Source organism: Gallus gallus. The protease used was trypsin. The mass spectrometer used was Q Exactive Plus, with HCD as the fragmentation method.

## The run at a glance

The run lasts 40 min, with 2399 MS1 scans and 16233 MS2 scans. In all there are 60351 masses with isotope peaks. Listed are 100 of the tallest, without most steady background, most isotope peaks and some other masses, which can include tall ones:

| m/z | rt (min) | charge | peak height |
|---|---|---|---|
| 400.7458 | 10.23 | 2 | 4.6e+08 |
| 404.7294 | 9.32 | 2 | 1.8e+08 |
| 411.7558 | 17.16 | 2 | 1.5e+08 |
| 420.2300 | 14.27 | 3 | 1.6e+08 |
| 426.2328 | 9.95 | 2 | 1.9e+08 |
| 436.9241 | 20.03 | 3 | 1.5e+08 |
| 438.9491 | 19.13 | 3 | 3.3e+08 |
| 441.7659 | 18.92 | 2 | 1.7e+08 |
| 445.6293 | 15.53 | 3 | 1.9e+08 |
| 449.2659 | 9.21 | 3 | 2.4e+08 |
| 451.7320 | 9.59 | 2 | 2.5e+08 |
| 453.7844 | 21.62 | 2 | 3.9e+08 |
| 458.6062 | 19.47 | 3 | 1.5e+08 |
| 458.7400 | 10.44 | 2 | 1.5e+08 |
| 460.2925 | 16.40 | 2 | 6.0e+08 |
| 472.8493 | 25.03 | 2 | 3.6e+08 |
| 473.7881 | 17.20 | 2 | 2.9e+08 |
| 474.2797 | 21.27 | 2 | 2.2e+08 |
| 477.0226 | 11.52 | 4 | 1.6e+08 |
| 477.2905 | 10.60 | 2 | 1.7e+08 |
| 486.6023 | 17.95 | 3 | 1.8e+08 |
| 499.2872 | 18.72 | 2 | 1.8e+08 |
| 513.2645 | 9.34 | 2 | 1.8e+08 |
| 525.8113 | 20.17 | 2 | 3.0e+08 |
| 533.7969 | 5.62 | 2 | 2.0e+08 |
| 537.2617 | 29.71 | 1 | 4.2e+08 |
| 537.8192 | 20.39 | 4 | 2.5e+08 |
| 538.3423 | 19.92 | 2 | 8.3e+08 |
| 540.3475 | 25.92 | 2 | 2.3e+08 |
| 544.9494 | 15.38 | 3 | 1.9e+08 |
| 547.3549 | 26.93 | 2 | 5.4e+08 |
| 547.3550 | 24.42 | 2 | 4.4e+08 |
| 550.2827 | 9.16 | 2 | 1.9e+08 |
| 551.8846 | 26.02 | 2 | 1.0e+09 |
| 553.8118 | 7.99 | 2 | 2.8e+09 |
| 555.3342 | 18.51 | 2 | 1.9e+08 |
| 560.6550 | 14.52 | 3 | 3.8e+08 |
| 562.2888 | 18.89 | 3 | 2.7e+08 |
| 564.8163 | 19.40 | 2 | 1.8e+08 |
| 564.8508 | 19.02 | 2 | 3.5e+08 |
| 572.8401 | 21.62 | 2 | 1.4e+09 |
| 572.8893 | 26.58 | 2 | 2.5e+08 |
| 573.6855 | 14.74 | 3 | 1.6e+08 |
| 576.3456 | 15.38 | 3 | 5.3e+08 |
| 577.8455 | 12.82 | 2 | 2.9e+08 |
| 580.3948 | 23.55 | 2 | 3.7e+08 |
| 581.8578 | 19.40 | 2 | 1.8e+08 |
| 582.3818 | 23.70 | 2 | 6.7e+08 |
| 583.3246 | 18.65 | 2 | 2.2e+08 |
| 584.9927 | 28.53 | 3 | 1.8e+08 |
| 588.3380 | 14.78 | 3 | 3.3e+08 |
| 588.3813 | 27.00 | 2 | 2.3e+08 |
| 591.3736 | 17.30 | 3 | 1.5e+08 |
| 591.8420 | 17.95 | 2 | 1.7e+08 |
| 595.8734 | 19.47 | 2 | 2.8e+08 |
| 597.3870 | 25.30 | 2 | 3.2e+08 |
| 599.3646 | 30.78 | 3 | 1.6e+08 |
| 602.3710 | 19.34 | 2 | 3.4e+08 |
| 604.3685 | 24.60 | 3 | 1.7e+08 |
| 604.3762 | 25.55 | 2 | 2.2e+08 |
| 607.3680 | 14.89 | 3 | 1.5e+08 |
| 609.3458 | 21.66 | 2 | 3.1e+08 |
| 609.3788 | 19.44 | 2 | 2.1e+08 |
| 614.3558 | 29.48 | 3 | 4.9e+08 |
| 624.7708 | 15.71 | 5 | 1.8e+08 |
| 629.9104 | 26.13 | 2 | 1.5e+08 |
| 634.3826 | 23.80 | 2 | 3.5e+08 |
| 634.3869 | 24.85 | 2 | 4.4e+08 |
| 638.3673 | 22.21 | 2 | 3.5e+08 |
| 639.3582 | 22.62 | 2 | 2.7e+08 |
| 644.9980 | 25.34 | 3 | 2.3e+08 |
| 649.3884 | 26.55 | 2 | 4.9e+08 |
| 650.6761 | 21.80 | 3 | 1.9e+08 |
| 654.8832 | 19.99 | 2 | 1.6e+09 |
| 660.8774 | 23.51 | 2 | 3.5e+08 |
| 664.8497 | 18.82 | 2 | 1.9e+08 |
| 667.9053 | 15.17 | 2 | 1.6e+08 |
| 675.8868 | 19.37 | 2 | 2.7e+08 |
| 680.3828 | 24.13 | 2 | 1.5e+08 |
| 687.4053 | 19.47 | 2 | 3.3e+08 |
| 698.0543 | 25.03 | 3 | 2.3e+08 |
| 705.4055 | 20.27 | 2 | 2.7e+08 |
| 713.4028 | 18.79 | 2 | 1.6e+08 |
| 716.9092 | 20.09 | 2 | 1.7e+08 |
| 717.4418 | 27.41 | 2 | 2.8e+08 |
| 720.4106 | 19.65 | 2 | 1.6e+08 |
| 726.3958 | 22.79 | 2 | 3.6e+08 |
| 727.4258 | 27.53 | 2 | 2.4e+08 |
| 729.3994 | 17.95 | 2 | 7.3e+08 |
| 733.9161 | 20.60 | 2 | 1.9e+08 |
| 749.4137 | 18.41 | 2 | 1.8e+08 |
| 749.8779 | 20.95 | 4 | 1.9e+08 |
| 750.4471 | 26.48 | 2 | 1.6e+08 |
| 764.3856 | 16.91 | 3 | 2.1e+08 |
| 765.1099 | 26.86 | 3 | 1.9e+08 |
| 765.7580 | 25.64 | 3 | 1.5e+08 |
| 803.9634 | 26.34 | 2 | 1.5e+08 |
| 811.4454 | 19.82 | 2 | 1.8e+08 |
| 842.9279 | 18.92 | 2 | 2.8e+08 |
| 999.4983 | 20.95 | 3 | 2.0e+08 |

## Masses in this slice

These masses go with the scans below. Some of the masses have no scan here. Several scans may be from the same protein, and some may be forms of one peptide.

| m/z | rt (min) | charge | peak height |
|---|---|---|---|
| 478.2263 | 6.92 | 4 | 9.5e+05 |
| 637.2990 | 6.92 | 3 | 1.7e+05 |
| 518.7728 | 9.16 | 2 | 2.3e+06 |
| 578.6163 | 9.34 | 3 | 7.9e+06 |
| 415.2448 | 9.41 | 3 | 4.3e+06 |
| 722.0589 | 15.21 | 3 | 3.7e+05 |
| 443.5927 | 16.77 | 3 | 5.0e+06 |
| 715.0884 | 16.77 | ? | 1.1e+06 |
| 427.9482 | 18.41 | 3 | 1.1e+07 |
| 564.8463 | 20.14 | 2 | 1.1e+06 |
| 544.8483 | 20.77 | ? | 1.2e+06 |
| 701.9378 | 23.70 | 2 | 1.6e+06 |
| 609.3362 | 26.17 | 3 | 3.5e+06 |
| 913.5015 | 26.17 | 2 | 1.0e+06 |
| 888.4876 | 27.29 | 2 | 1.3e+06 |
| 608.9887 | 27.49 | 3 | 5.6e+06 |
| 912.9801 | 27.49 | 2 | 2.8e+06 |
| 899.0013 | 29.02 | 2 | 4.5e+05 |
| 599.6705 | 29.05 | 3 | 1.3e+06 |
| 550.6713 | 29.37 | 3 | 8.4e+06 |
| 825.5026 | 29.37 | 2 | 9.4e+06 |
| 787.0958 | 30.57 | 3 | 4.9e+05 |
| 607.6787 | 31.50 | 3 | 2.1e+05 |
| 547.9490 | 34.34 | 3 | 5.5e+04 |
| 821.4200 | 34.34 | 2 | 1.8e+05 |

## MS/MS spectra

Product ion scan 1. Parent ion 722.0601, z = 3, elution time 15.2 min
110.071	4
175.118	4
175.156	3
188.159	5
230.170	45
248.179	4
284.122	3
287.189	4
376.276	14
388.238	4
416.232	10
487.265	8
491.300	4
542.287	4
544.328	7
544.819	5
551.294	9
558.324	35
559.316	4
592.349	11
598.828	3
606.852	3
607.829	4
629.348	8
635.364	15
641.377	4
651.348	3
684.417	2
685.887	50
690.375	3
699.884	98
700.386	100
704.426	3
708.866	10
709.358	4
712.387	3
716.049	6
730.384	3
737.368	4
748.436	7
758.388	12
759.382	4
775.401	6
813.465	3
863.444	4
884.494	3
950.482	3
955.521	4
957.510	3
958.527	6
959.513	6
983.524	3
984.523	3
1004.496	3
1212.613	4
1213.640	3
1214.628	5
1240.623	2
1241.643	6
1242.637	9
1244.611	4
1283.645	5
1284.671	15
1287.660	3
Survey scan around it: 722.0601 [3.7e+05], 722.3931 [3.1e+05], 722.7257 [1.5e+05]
Proposed peptide: [+229.1629]-RLNEGQSSLSN[+0.9840]GVTDK[+229.1629]
Assignment confidence: favoured, 65%
Assignments: intact tag 230.17, y1 376.28, y2 491.30, b8-H2O++ 542.29, b8++ 551.29, y3 592.35, b9-H2O++ 598.83, b9++ 607.83, b10++ 651.35, b11++ 708.87, p-H2O+++ 716.05, b12++ 737.37, y5 748.44, y7 950.48, b10-NH3 1284.67

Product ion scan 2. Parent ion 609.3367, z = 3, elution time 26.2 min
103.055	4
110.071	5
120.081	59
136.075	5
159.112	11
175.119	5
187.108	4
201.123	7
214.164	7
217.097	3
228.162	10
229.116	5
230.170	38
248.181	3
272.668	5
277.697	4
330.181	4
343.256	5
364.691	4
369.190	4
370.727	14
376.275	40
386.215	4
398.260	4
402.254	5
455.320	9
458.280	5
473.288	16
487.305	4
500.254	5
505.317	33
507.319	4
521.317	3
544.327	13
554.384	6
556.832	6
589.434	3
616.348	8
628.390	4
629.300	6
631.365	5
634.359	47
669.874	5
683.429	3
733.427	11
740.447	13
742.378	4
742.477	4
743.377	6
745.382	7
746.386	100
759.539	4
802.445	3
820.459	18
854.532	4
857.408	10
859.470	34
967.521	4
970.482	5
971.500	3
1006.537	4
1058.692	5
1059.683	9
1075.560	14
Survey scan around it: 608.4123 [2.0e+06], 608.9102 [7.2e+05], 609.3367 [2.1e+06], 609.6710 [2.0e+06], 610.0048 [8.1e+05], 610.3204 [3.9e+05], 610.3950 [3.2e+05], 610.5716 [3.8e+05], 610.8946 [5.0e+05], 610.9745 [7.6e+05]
Proposed peptide: [+229.1629]-TAAASDLFSVEEK[+229.1629]
Assignment confidence: secure, 99%
Assignments: immonium F 120.08, int SV-CO 159.11, int SV 187.11, int DL-CO 201.12, int DL 229.12, intact tag 230.17, y1 376.28, b2 402.25, b3 473.29, y2-H2O 487.31, y2 505.32, b4 544.33, y3-H2O 616.35, b5 631.37, y3 634.36, y4 733.43, b6 746.39, y5-H2O 802.45, y5 820.46, b7 859.47, y6 967.52, b8 1006.54, b9-H2O 1075.56

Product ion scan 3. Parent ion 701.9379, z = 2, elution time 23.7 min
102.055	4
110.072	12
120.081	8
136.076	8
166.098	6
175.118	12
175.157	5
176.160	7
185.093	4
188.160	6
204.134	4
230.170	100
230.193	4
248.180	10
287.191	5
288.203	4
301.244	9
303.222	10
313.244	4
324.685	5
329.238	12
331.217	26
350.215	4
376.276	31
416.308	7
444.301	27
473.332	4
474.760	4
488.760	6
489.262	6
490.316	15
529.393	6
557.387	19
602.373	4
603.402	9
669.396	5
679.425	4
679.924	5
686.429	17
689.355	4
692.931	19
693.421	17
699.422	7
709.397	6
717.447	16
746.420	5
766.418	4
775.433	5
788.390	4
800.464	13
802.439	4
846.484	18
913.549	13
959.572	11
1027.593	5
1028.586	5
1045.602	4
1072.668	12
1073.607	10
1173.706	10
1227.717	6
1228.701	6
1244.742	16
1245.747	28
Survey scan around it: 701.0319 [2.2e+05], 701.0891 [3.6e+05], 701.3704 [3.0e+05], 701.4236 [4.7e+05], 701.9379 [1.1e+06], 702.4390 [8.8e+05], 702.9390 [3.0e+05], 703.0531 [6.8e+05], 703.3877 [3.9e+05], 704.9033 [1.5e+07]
Proposed peptide: [+229.1629]-TLIENLNK[+229.1629]
Assignment confidence: secure, 99%
Assignments: immonium E 102.06, intact tag 230.17, a1 303.22, b1 331.22, y1 376.28, a2 416.31, b2 444.30, y2 490.32, a3 529.39, b3 557.39, y3 603.40, b4 686.43, p-H2O++ 692.93, p-NH3++ 693.42, y4 717.45, b5 800.46, y5 846.48, b6 913.55, y6 959.57, b7 1027.59, y7 1072.67

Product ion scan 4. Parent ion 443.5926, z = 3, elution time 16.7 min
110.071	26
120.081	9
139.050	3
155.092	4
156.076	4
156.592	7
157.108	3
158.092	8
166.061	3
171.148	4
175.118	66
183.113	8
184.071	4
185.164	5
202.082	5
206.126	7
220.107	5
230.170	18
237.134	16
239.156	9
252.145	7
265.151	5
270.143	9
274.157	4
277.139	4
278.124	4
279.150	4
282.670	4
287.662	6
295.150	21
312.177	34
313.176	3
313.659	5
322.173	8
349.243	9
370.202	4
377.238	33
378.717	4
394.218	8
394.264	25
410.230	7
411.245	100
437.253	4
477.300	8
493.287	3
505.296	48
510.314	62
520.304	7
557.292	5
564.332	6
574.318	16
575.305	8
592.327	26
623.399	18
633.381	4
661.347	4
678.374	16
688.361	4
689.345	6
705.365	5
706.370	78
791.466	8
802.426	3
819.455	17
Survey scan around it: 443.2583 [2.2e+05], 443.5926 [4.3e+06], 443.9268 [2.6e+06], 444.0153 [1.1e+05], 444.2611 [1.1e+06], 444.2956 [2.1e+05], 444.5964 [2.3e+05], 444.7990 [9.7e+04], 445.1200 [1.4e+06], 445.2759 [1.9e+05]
Proposed peptide: [+229.1629]-FQSNLVVHR
Assignment confidence: secure, 99%
Assignments: immonium H 110.07, immonium F 120.08, y2++ 156.59, y1-H2O 157.11, y1-NH3 158.09, y1 175.12, int SN-H2O 184.07, int SN 202.08, y3++ 206.13, intact tag 230.17, int VH 237.13, y2-NH3 295.15, y2 312.18, a1 349.24, b1 377.24, y3-NH3 394.22, y3 411.25, a2 477.30, y4-NH3 493.29, b2 505.30, y4 510.31, a3 564.33, b3-H2O 574.32, b3-NH3 575.31, b3 592.33, y5 623.40, a4 678.37, b4-H2O 688.36, b4-NH3 689.35, b4 706.37, b5-NH3 802.43, b5 819.46

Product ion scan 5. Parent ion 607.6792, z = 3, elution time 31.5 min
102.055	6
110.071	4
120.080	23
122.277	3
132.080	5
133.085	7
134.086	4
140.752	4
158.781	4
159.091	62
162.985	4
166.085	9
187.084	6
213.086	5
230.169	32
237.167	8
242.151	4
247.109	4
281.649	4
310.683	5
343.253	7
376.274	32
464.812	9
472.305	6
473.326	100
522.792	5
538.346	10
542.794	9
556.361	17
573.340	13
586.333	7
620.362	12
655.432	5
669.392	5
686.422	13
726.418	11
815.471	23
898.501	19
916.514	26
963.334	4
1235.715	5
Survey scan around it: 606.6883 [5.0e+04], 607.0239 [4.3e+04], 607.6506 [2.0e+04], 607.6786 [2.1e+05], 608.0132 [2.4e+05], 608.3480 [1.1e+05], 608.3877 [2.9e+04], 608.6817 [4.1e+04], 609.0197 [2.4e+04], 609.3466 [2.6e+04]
Proposed peptide: [+229.1629]-LETLETWVM[+15.9949]PK[+229.1629]
Assignment confidence: secure, 99%
Assignments: immonium E 102.06, immonium W 159.09, intact tag 230.17, y2++ 237.17, int VM[+15.9949] 247.11, y3++ 310.68, b1 343.25, y1 376.27, y2 473.33, y3-CH4SO 556.36, b3 573.34, y3 620.36, y4-CH4SO 655.43, b4 686.42, b5 815.47, b6-H2O 898.50, b6 916.51

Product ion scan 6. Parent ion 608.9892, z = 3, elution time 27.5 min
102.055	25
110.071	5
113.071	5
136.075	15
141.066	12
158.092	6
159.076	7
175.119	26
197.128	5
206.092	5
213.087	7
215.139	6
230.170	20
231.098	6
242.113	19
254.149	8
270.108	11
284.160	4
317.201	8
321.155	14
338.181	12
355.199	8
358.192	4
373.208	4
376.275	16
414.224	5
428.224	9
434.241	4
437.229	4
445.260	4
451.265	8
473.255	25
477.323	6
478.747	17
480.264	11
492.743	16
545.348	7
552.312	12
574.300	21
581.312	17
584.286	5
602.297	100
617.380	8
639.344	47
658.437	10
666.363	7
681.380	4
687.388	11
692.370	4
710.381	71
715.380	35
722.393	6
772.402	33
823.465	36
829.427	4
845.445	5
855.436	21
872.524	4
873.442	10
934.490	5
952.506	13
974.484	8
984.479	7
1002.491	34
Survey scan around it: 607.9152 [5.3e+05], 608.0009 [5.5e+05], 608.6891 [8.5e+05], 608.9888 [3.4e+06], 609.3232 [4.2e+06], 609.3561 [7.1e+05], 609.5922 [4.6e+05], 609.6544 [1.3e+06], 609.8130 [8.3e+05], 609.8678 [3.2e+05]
Proposed peptide: [+229.1629]-GGEELGTEIASTLYR
Assignment confidence: secure, 99%
Assignments: immonium E 102.06, immonium Y 136.08, int GT-H2O 141.07, y1-NH3 158.09, int GT 159.08, y1 175.12, int TL-H2O 197.13, int TE-H2O 213.09, int TL 215.14, intact tag 230.17, int TE 231.10, y2-NH3 321.16, y2 338.18, int IAST 373.21, y3-NH3 434.24, a3 445.26, y3 451.27, b3 473.26, y4 552.31, a4 574.30, b4-H2O 584.29, b4 602.30, y5 639.34, a5 687.39, y6-H2O 692.37, y6 710.38, b5 715.38, b6 772.40, y7 823.47, b7-H2O 855.44, b7 873.44, y8-H2O 934.49, y8 952.51, b8-H2O 984.48, b8 1002.49

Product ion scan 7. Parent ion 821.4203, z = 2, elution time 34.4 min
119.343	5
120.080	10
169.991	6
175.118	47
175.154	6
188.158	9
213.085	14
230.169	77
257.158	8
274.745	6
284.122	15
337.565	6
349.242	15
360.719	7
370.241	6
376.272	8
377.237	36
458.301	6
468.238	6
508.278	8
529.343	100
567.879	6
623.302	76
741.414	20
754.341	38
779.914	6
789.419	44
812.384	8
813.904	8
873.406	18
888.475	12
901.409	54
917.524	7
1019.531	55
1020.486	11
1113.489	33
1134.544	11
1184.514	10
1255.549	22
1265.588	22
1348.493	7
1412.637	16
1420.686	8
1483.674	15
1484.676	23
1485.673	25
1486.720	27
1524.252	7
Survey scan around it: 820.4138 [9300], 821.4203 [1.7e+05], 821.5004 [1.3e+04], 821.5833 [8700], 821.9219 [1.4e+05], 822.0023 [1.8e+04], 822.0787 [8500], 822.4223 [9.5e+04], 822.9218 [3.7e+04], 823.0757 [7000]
Proposed peptide: [+229.1629]-FMDMFPDAALVR
Assignment confidence: secure, 99%
Assignments: immonium F 120.08, y1 175.12, int PD 213.09, intact tag 230.17, y2-NH3 257.16, int PDA 284.12, a1 349.24, y3-NH3 370.24, b1 377.24, y4 458.30, b2 508.28, y5 529.34, b3 623.30, y7 741.41, b4 754.34, y8 888.48, b5 901.41, y9 1019.53, b7 1113.49, y10 1134.54, b8 1184.51, b9 1255.55, y11 1265.59

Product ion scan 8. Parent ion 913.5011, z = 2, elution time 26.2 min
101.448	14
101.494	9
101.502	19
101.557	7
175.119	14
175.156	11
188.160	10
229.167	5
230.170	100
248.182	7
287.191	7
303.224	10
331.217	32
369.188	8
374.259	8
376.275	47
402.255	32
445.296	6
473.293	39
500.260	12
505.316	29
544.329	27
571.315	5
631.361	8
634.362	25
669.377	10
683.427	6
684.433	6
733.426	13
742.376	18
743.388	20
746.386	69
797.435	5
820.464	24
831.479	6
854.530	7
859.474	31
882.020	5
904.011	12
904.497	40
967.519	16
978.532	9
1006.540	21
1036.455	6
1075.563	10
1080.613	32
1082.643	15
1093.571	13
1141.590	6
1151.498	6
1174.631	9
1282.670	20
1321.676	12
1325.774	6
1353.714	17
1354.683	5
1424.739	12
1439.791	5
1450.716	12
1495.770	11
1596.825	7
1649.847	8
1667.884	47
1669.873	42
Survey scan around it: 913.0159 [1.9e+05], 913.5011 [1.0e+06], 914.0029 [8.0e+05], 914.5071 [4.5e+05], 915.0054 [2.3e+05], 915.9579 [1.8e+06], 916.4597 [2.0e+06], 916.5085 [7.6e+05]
The same neutral mass as scan 2, in a different charge state and at about the same time. Shared peaks include scan 2's b7, b8, y1, y2, y3, y4, y5 and y6.
Proposed peptide: [+229.1629]-TAAASDLFSVEEK[+229.1629]
Assignment confidence: secure, 99%
Assignments: intact tag 230.17, a1 303.22, b1 331.22, a2 374.26, y1 376.28, b2 402.26, a3 445.30, b3 473.29, y2 505.32, b4 544.33, b5 631.36, y3 634.36, y4 733.43, b6 746.39, y5 820.46, a7 831.48, b7 859.47, p-H2O++ 904.50, y6 967.52, b8 1006.54, b9-H2O 1075.56, y7 1080.61, b9 1093.57, b10-H2O 1174.63, y9 1282.67, b11 1321.68, y10 1353.71, y11 1424.74, b12 1450.72, y12 1495.77

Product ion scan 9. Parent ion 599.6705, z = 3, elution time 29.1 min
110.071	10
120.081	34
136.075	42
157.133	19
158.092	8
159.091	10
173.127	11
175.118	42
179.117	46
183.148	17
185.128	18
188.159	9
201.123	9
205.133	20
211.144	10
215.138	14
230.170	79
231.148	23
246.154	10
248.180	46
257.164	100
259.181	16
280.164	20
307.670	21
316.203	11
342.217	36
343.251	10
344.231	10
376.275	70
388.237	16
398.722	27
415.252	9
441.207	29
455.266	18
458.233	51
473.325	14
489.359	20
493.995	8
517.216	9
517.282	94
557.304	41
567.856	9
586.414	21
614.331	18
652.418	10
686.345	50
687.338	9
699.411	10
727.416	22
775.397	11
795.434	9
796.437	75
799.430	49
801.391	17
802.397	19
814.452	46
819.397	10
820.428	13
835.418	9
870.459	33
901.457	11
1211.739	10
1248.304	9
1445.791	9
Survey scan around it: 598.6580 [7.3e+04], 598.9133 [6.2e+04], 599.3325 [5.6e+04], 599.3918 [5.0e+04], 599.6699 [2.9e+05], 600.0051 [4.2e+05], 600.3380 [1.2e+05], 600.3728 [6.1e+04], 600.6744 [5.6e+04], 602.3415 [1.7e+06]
Proposed peptide: [+229.1629]-SAEPLSIALEVPGER
Assignment confidence: secure, 99%
Assignments: y1-NH3 158.09, y1 175.12, intact tag 230.17, b2 388.24, y4-NH3 441.21, y4 458.23, b3 517.28, y5 557.30, b4 614.33, y6 686.35, b5 727.42, b6-H2O 796.44, y7 799.43, b6 814.45, y8 870.46

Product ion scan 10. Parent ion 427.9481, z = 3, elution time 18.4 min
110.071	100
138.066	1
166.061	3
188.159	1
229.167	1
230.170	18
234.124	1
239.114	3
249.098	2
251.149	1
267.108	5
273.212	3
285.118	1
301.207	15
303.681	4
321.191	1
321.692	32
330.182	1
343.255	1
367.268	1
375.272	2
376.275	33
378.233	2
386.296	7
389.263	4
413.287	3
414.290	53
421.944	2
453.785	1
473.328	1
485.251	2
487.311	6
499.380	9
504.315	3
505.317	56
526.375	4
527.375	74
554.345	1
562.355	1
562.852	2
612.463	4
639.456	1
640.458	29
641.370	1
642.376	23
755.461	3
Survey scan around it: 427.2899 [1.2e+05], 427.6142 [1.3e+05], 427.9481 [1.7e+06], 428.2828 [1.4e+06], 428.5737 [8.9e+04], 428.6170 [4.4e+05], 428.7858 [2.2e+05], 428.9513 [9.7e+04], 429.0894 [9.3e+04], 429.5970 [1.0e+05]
Proposed peptide: [+229.1629]-ALLIHEK[+229.1629]
Assignment confidence: secure, 99%
Assignments: immonium H 110.07, intact tag 230.17, int HE-CO 239.11, int HE-H2O 249.10, int IH 251.15, int HE 267.11, a1 273.21, b1 301.21, y3++ 321.69, y1 376.28, y4++ 378.23, a2 386.30, b5++ 389.26, b2 414.29, p-H2O+++ 421.94, b6++ 453.79, y2-H2O 487.31, a3 499.38, y2 505.32, b3 527.38, a4 612.46, b4 640.46, y3 642.38, y4 755.46

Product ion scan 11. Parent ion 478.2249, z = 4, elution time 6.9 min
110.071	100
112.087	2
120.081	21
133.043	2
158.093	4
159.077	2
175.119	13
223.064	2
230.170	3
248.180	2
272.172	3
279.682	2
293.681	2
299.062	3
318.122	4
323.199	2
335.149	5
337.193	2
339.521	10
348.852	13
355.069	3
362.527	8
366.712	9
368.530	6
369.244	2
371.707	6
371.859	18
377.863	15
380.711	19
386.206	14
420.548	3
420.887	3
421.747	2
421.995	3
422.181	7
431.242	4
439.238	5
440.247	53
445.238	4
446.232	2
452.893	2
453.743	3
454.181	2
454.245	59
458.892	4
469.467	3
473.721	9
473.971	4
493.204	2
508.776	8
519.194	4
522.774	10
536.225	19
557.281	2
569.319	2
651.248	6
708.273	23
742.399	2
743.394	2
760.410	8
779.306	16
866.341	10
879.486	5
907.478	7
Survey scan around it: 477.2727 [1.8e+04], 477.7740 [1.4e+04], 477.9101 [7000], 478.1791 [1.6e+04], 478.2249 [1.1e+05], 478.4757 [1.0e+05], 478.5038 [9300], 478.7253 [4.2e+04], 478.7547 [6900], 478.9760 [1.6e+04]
Proposed peptide: [+229.1629]-RAESSFHSAGDNSC[+57.0215]R
Assignment confidence: secure, 99%
Assignments: immonium H 110.07, immonium R-NH3 112.09, immonium F 120.08, immonium C(cam) 133.04, y1-NH3 158.09, int SA 159.08, y1 175.12, intact tag 230.17, b3++ 293.68, y2-NH3 318.12, y2 335.15, b4++ 337.19, b7+++ 348.85, b5-H2O++ 371.71, b8+++ 377.86, b5++ 380.71, b10+++ 420.55, y3 422.18, b6-H2O++ 445.24, b6++ 454.25, b11+++ 458.89, p-H2O++++ 473.72, p-NH3++++ 473.97, y9-H2O++ 493.20, y4-NH3 519.19, b7++ 522.77, y4 536.23, b8-H2O++ 557.28, b3-NH3 569.32, y5 651.25, y6 708.27, b5-H2O 742.40, b5-NH3 743.39, b5 760.41, y7 779.31, y8 866.34, a6 879.49, b6 907.48

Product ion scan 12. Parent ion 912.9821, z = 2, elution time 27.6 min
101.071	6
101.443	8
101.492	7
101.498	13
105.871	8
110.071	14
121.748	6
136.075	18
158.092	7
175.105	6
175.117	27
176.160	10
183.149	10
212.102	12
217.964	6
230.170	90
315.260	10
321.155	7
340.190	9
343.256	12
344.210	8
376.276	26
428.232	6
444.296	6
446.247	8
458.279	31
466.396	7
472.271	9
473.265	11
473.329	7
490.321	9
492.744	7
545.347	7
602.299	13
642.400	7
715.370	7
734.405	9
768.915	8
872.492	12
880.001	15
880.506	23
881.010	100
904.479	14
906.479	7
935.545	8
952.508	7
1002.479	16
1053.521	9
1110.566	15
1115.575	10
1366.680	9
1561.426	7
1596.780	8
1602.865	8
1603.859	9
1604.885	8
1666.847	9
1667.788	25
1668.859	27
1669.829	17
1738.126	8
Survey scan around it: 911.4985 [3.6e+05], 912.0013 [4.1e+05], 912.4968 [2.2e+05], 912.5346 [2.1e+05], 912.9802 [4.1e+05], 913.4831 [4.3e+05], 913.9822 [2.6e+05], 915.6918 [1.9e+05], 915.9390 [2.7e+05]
Same neutral mass as scan 6, at another charge and at about the same time. The peaks in common include scan 6's b3, b4, b5, b8, y1 and y8.
Proposed peptide: [+229.1629]-GGEELGTEIASTLYR
Assignment confidence: secure, 99%
Assignments: immonium Y 136.08, y1-NH3 158.09, y1 175.12, intact tag 230.17, y2-NH3 321.16, b2 344.21, b3 473.27, b4 602.30, b5 715.37, p-NH3++ 904.48, y8 952.51, b8 1002.48, y10 1110.57, b9 1115.58

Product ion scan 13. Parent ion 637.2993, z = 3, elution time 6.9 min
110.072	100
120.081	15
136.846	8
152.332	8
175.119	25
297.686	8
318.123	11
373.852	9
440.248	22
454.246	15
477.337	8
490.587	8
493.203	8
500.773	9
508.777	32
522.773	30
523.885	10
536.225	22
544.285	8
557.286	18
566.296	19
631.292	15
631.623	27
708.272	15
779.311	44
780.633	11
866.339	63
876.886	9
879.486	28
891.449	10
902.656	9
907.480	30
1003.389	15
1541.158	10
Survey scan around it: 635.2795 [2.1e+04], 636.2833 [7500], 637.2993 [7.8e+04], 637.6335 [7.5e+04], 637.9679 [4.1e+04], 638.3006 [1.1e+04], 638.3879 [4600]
The same neutral mass as scan 11, at another charge and at about the same time. Shared peaks include scan 11's b6, b6++, b7++, y1, y4, y6, y7 and y8.
Proposed peptide: [+229.1629]-RAESSFHSAGDNSC[+57.0215]R
Assignment confidence: probable, 90%
Assignments: immonium H 110.07, immonium F 120.08, y1 175.12, y2-NH3 318.12, b6++ 454.25, y9-H2O++ 493.20, b7++ 522.77, y4 536.23, b8-H2O++ 557.29, b8++ 566.30, p-H2O+++ 631.29, p-NH3+++ 631.62, y6 708.27, y7 779.31, y8 866.34, a6 879.49, b6 907.48, y9 1003.39

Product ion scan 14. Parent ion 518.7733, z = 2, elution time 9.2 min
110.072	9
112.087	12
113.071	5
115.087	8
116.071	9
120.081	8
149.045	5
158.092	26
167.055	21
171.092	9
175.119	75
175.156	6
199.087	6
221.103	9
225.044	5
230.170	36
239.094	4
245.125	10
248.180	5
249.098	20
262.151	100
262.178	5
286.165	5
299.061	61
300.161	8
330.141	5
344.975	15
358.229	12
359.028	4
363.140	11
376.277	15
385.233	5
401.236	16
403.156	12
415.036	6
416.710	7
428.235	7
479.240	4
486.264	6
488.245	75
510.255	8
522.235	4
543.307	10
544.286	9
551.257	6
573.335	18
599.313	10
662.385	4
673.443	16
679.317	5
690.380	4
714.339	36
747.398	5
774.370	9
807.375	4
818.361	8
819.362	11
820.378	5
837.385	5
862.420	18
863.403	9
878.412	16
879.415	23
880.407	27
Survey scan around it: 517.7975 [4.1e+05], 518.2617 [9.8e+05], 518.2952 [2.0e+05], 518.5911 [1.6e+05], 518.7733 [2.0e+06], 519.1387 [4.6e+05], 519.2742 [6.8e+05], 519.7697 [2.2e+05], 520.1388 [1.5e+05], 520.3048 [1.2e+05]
Proposed peptide: [+229.1629]-QQGFGDR
Assignment confidence: probable, 90%
Assignments: immonium R-NH3 112.09, immonium F 120.08, y1-NH3 158.09, y1 175.12, intact tag 230.17, y3-NH3 330.14, b1 358.23, p-NH3++ 510.26, b3 543.31, y5 551.26, a4 662.39, y6 679.32, b4 690.38, b5 747.40, b6 862.42

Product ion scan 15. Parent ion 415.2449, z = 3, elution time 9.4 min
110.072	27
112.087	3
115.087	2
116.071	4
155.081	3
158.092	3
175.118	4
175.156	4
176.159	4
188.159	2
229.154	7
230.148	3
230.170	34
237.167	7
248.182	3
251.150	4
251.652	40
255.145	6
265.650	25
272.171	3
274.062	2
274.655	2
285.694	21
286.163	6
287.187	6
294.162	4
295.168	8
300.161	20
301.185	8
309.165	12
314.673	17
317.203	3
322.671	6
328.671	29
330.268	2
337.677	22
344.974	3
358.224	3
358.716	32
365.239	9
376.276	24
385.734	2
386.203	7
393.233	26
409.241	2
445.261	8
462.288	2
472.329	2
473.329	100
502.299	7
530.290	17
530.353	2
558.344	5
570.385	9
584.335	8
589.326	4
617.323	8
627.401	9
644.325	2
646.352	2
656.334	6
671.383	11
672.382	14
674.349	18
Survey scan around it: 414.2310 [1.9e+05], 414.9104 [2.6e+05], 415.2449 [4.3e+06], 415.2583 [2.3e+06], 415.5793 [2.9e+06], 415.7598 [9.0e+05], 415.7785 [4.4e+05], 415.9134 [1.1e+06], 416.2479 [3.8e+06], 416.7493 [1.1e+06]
Proposed peptide: [+229.1629]-YHSGPPK[+229.1629]
Assignment confidence: secure, 99%
Assignments: immonium H 110.07, int GP 155.08, intact tag 230.17, y2++ 237.17, b2++ 265.65, y3++ 285.69, b3-H2O++ 300.16, b3++ 309.17, b4-H2O++ 328.67, b4++ 337.68, a1 365.24, y1 376.28, b5++ 386.20, b1 393.23, p-H2O+++ 409.24, y2 473.33, a2 502.30, b2 530.29, y3 570.39, a3 589.33, b3 617.32, y4 627.40, a4 646.35, b4-H2O 656.33, b4 674.35

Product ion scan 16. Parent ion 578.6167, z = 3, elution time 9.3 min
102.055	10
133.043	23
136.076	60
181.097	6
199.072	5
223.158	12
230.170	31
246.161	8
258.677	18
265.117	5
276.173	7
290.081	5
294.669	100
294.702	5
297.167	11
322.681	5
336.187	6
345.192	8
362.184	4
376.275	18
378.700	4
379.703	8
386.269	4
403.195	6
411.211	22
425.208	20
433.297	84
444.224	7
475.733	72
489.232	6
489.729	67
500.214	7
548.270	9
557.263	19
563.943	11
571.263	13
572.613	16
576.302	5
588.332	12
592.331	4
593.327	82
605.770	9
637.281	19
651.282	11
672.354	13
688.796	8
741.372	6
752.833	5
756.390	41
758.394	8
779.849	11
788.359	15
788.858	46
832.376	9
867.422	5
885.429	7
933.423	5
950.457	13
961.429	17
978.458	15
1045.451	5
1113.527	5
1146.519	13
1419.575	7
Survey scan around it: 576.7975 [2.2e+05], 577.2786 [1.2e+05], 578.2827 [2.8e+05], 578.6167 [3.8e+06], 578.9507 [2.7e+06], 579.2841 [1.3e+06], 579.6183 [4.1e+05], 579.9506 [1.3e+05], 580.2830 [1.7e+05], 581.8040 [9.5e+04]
Proposed peptide: [+229.1629]-RSDTC[+57.0215]EYC[+57.0215]GK[+229.1629]
Assignment confidence: secure, 99%
Assignments: immonium E 102.06, immonium C(cam) 133.04, immonium Y 136.08, intact tag 230.17, int C[+57.0215]E 290.08, b3++ 294.67, y3++ 297.17, b4-H2O++ 336.19, b4++ 345.19, y1 376.28, y4++ 378.70, b1 386.27, b5++ 425.21, y2 433.30, b6++ 489.73, b7++ 571.26, p-H2O+++ 572.61, y3-NH3 576.30, b3 588.33, y3 593.33, b8++ 651.28, b4-NH3 672.35, y4 756.39, b5-NH3 832.38, y5-H2O 867.42, y5 885.43, a6 950.46, b6-NH3 961.43, b6 978.46, y7 1146.52

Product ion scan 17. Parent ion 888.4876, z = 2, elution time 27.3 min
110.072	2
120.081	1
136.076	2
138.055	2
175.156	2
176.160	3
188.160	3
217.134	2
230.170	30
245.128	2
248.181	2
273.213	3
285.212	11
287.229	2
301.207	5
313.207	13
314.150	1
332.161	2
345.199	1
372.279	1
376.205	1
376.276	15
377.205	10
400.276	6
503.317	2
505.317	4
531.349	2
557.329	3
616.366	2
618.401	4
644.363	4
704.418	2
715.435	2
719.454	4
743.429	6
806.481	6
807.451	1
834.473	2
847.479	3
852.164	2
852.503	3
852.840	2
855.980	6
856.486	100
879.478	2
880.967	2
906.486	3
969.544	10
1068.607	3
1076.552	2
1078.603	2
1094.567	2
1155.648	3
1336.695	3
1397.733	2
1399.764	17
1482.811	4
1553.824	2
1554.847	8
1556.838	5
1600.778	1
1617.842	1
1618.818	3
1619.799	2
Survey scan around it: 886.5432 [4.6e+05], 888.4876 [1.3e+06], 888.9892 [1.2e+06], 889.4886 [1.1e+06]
Proposed peptide: [+229.1629]-M[+15.9949]PFSVYSTLEK[+229.1629]
Assignment confidence: secure, 99%
Assignments: immonium F 120.08, immonium Y 136.08, intact tag 230.17, int PFS-H2O 314.15, int PFS 332.16, y1 376.28, b1 377.21, y2 505.32, b3-CH4SO 557.33, y3 618.40, b4-CH4SO 644.36, y4 719.45, b5-CH4SO 743.43, y5 806.48, p-CH4SO++ 856.49, p-H2O++ 879.48, b6-CH4SO 906.49, y6 969.54, y7 1068.61, b8-CH4SO 1094.57, y8 1155.65, b10-CH4SO 1336.70, y10 1399.76

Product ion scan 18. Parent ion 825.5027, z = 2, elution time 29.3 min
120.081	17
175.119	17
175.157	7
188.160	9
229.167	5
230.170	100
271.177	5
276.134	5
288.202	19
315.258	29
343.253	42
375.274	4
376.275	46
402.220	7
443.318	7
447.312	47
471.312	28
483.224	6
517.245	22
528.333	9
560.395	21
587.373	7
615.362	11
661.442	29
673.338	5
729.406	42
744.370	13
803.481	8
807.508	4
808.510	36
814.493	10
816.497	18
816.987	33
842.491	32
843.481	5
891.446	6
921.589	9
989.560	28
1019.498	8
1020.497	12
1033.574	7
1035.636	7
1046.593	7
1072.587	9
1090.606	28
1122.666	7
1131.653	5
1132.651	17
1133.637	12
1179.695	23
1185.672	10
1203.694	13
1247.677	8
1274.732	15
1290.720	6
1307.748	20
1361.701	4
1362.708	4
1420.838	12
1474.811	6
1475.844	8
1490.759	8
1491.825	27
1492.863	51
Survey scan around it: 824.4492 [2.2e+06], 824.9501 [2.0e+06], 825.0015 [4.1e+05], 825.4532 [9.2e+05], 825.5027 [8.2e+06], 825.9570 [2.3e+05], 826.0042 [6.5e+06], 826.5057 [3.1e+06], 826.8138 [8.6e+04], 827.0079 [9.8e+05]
Proposed peptide: [+229.1629]-LQGSNIFTIAK[+229.1629]
Assignment confidence: secure, 99%
Assignments: immonium F 120.08, intact tag 230.17, a1 315.26, b1 343.25, y1 376.28, a2 443.32, y2 447.31, b2 471.31, b3 528.33, y3 560.40, a4 587.37, b4 615.36, y4 661.44, b5 729.41, y5 808.51, a6 814.49, p-H2O++ 816.50, p-NH3++ 816.99, b6 842.49, y6 921.59, b7 989.56, y7 1035.64, b8-H2O 1072.59, b8 1090.61, y8 1122.67, y9 1179.70, b9-H2O 1185.67, b9 1203.69, b10 1274.73, y10-NH3 1290.72, y10 1307.75
Likely interfering peptide: [+229.1629]-GDDVGAFQLVELR/2 at m/z 824.45, with y1 175.12, y2 288.20, b2 402.22, b3 517.25, b5 673.34, b6 744.37, b8 1019.50, y10 1131.65, y12 1361.70

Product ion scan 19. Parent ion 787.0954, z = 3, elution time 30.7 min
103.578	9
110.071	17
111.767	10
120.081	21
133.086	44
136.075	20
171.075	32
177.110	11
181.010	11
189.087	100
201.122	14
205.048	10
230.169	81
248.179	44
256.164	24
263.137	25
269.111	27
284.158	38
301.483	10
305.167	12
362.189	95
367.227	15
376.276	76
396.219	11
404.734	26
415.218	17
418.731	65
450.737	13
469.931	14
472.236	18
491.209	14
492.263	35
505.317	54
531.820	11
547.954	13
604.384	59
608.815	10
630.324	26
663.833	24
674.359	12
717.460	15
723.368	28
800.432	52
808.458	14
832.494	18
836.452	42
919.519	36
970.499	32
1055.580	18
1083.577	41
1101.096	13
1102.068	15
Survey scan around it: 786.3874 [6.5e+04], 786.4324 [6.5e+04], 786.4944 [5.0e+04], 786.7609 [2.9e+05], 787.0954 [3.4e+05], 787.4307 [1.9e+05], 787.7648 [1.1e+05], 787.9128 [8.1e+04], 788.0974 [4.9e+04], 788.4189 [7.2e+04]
Proposed peptide: no reliable match

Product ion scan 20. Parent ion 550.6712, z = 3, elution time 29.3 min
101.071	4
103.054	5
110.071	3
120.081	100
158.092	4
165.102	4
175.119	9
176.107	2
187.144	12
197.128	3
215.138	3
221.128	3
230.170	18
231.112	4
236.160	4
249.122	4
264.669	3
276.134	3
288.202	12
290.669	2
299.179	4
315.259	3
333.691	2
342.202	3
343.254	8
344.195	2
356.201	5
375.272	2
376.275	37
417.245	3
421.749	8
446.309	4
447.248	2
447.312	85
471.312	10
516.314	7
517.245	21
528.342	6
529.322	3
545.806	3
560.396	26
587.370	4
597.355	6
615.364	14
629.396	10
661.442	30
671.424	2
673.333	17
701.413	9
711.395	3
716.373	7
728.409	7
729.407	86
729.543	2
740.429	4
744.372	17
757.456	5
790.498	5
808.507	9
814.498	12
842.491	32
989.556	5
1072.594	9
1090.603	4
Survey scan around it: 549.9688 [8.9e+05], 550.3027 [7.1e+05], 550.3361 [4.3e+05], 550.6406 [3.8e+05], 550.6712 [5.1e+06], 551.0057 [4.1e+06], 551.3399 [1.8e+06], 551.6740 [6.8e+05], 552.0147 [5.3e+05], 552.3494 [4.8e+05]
The same neutral mass as scan 18, at another charge and at about the same time. The peaks in common include scan 18's b6, b7, b8, y1, y2, y3, y4 and y5.
Proposed peptide: [+229.1629]-LQGSNIFTIAK[+229.1629]
Assignment confidence: secure, 99%
Assignments: immonium Q 101.07, immonium F 120.08, int TI-CO 187.14, int TI-H2O 197.13, int TI 215.14, int FT-CO 221.13, intact tag 230.17, int FT-H2O 231.11, int FT 249.12, a1 315.26, b1 343.25, y1 376.28, y2 447.31, b2 471.31, y3 560.40, a4 587.37, b4-H2O 597.36, b4 615.36, y4 661.44, a5 701.41, b5-H2O 711.40, b5 729.41, y5-H2O 790.50, y5 808.51, a6 814.50, b6 842.49, b7 989.56, b8-H2O 1072.59, b8 1090.60

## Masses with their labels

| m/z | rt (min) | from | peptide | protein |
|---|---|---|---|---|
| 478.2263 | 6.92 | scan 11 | [+229.1629]-RAESSFHSAGDNSC[+57.0215]R | XYLT1 |
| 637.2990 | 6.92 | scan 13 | [+229.1629]-RAESSFHSAGDNSC[+57.0215]R | XYLT1 |
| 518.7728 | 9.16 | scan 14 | [+229.1629]-QQGFGDR | SRFBP1 |
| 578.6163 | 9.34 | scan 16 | [+229.1629]-RSDTC[+57.0215]EYC[+57.0215]GK[+229.1629] | C2H2-type domain-containing protein (Q5F459) |
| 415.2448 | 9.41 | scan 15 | [+229.1629]-YHSGPPK[+229.1629] | XYLT1 |
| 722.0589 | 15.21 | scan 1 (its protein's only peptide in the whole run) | [+229.1629]-RLNEGQSSLSN[+0.9840]GVTDK[+229.1629] (uncertain) | SEPTIN9, if the peptide is right (rests on one peptide) |
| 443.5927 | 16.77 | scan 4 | [+229.1629]-FQSNLVVHR | C2H2-type domain-containing protein (Q5F459) |
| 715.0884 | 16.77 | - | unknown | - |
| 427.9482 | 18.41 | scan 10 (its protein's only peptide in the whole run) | [+229.1629]-ALLIHEK[+229.1629] | GTF2E1 (rests on one peptide) |
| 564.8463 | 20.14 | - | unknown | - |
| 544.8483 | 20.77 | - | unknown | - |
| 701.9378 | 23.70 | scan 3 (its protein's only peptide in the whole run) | [+229.1629]-TLIENLNK[+229.1629] | EDEM3 (rests on one peptide) |
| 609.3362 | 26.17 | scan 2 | [+229.1629]-TAAASDLFSVEEK[+229.1629] | SRFBP1 |
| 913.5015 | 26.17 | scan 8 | [+229.1629]-TAAASDLFSVEEK[+229.1629] | SRFBP1 |
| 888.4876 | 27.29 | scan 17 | [+229.1629]-M[+15.9949]PFSVYSTLEK[+229.1629] | C2H2-type domain-containing protein (Q5F459) |
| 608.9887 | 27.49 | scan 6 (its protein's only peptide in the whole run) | [+229.1629]-GGEELGTEIASTLYR | EXOSC7 (rests on one peptide) |
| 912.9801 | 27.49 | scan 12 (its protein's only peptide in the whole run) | [+229.1629]-GGEELGTEIASTLYR | EXOSC7 (rests on one peptide) |
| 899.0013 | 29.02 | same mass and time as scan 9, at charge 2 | [+229.1629]-SAEPLSIALEVPGER | SUPV3L1 |
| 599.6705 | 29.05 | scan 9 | [+229.1629]-SAEPLSIALEVPGER | SUPV3L1 |
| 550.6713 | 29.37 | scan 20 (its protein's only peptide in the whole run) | [+229.1629]-LQGSNIFTIAK[+229.1629] | AP1B1 (rests on one peptide) |
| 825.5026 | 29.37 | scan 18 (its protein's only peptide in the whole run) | [+229.1629]-LQGSNIFTIAK[+229.1629] | AP1B1 (rests on one peptide) |
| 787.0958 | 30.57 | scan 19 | unknown | - |
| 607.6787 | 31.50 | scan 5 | [+229.1629]-LETLETWVM[+15.9949]PK[+229.1629] | XYLT1 |
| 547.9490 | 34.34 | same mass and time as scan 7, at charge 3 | [+229.1629]-FMDMFPDAALVR | SUPV3L1 |
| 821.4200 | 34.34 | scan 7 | [+229.1629]-FMDMFPDAALVR | SUPV3L1 |

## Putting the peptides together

- Scans 2, 8 and 14: 2 peptides of Serum response factor-binding protein 1 (SRFBP1, A0A8V0X7V0). These scans cover residues 178-184 and 306-318 of its 446 residues.
- Scans 4, 16 and 17: 3 peptides of C2H2-type domain-containing protein (RCJMB04_3a6, Q5F459). These scans cover residues 354-362, 701-710 and 768-778 of its 796 residues.
- Scans 5, 11, 13 and 15: 3 peptides of Xylosyltransferase 1 (XYLT1, A0A8V0Z938). These scans cover residues 613-627, 663-673 and 809-815 of its 910 residues.
- Scans 7 and 9: 2 peptides of ATP-dependent RNA helicase SUPV3L1, mitochondrial (SUPV3L1, Q5ZJT0). These scans cover residues 633-644 and 704-718 of its 794 residues.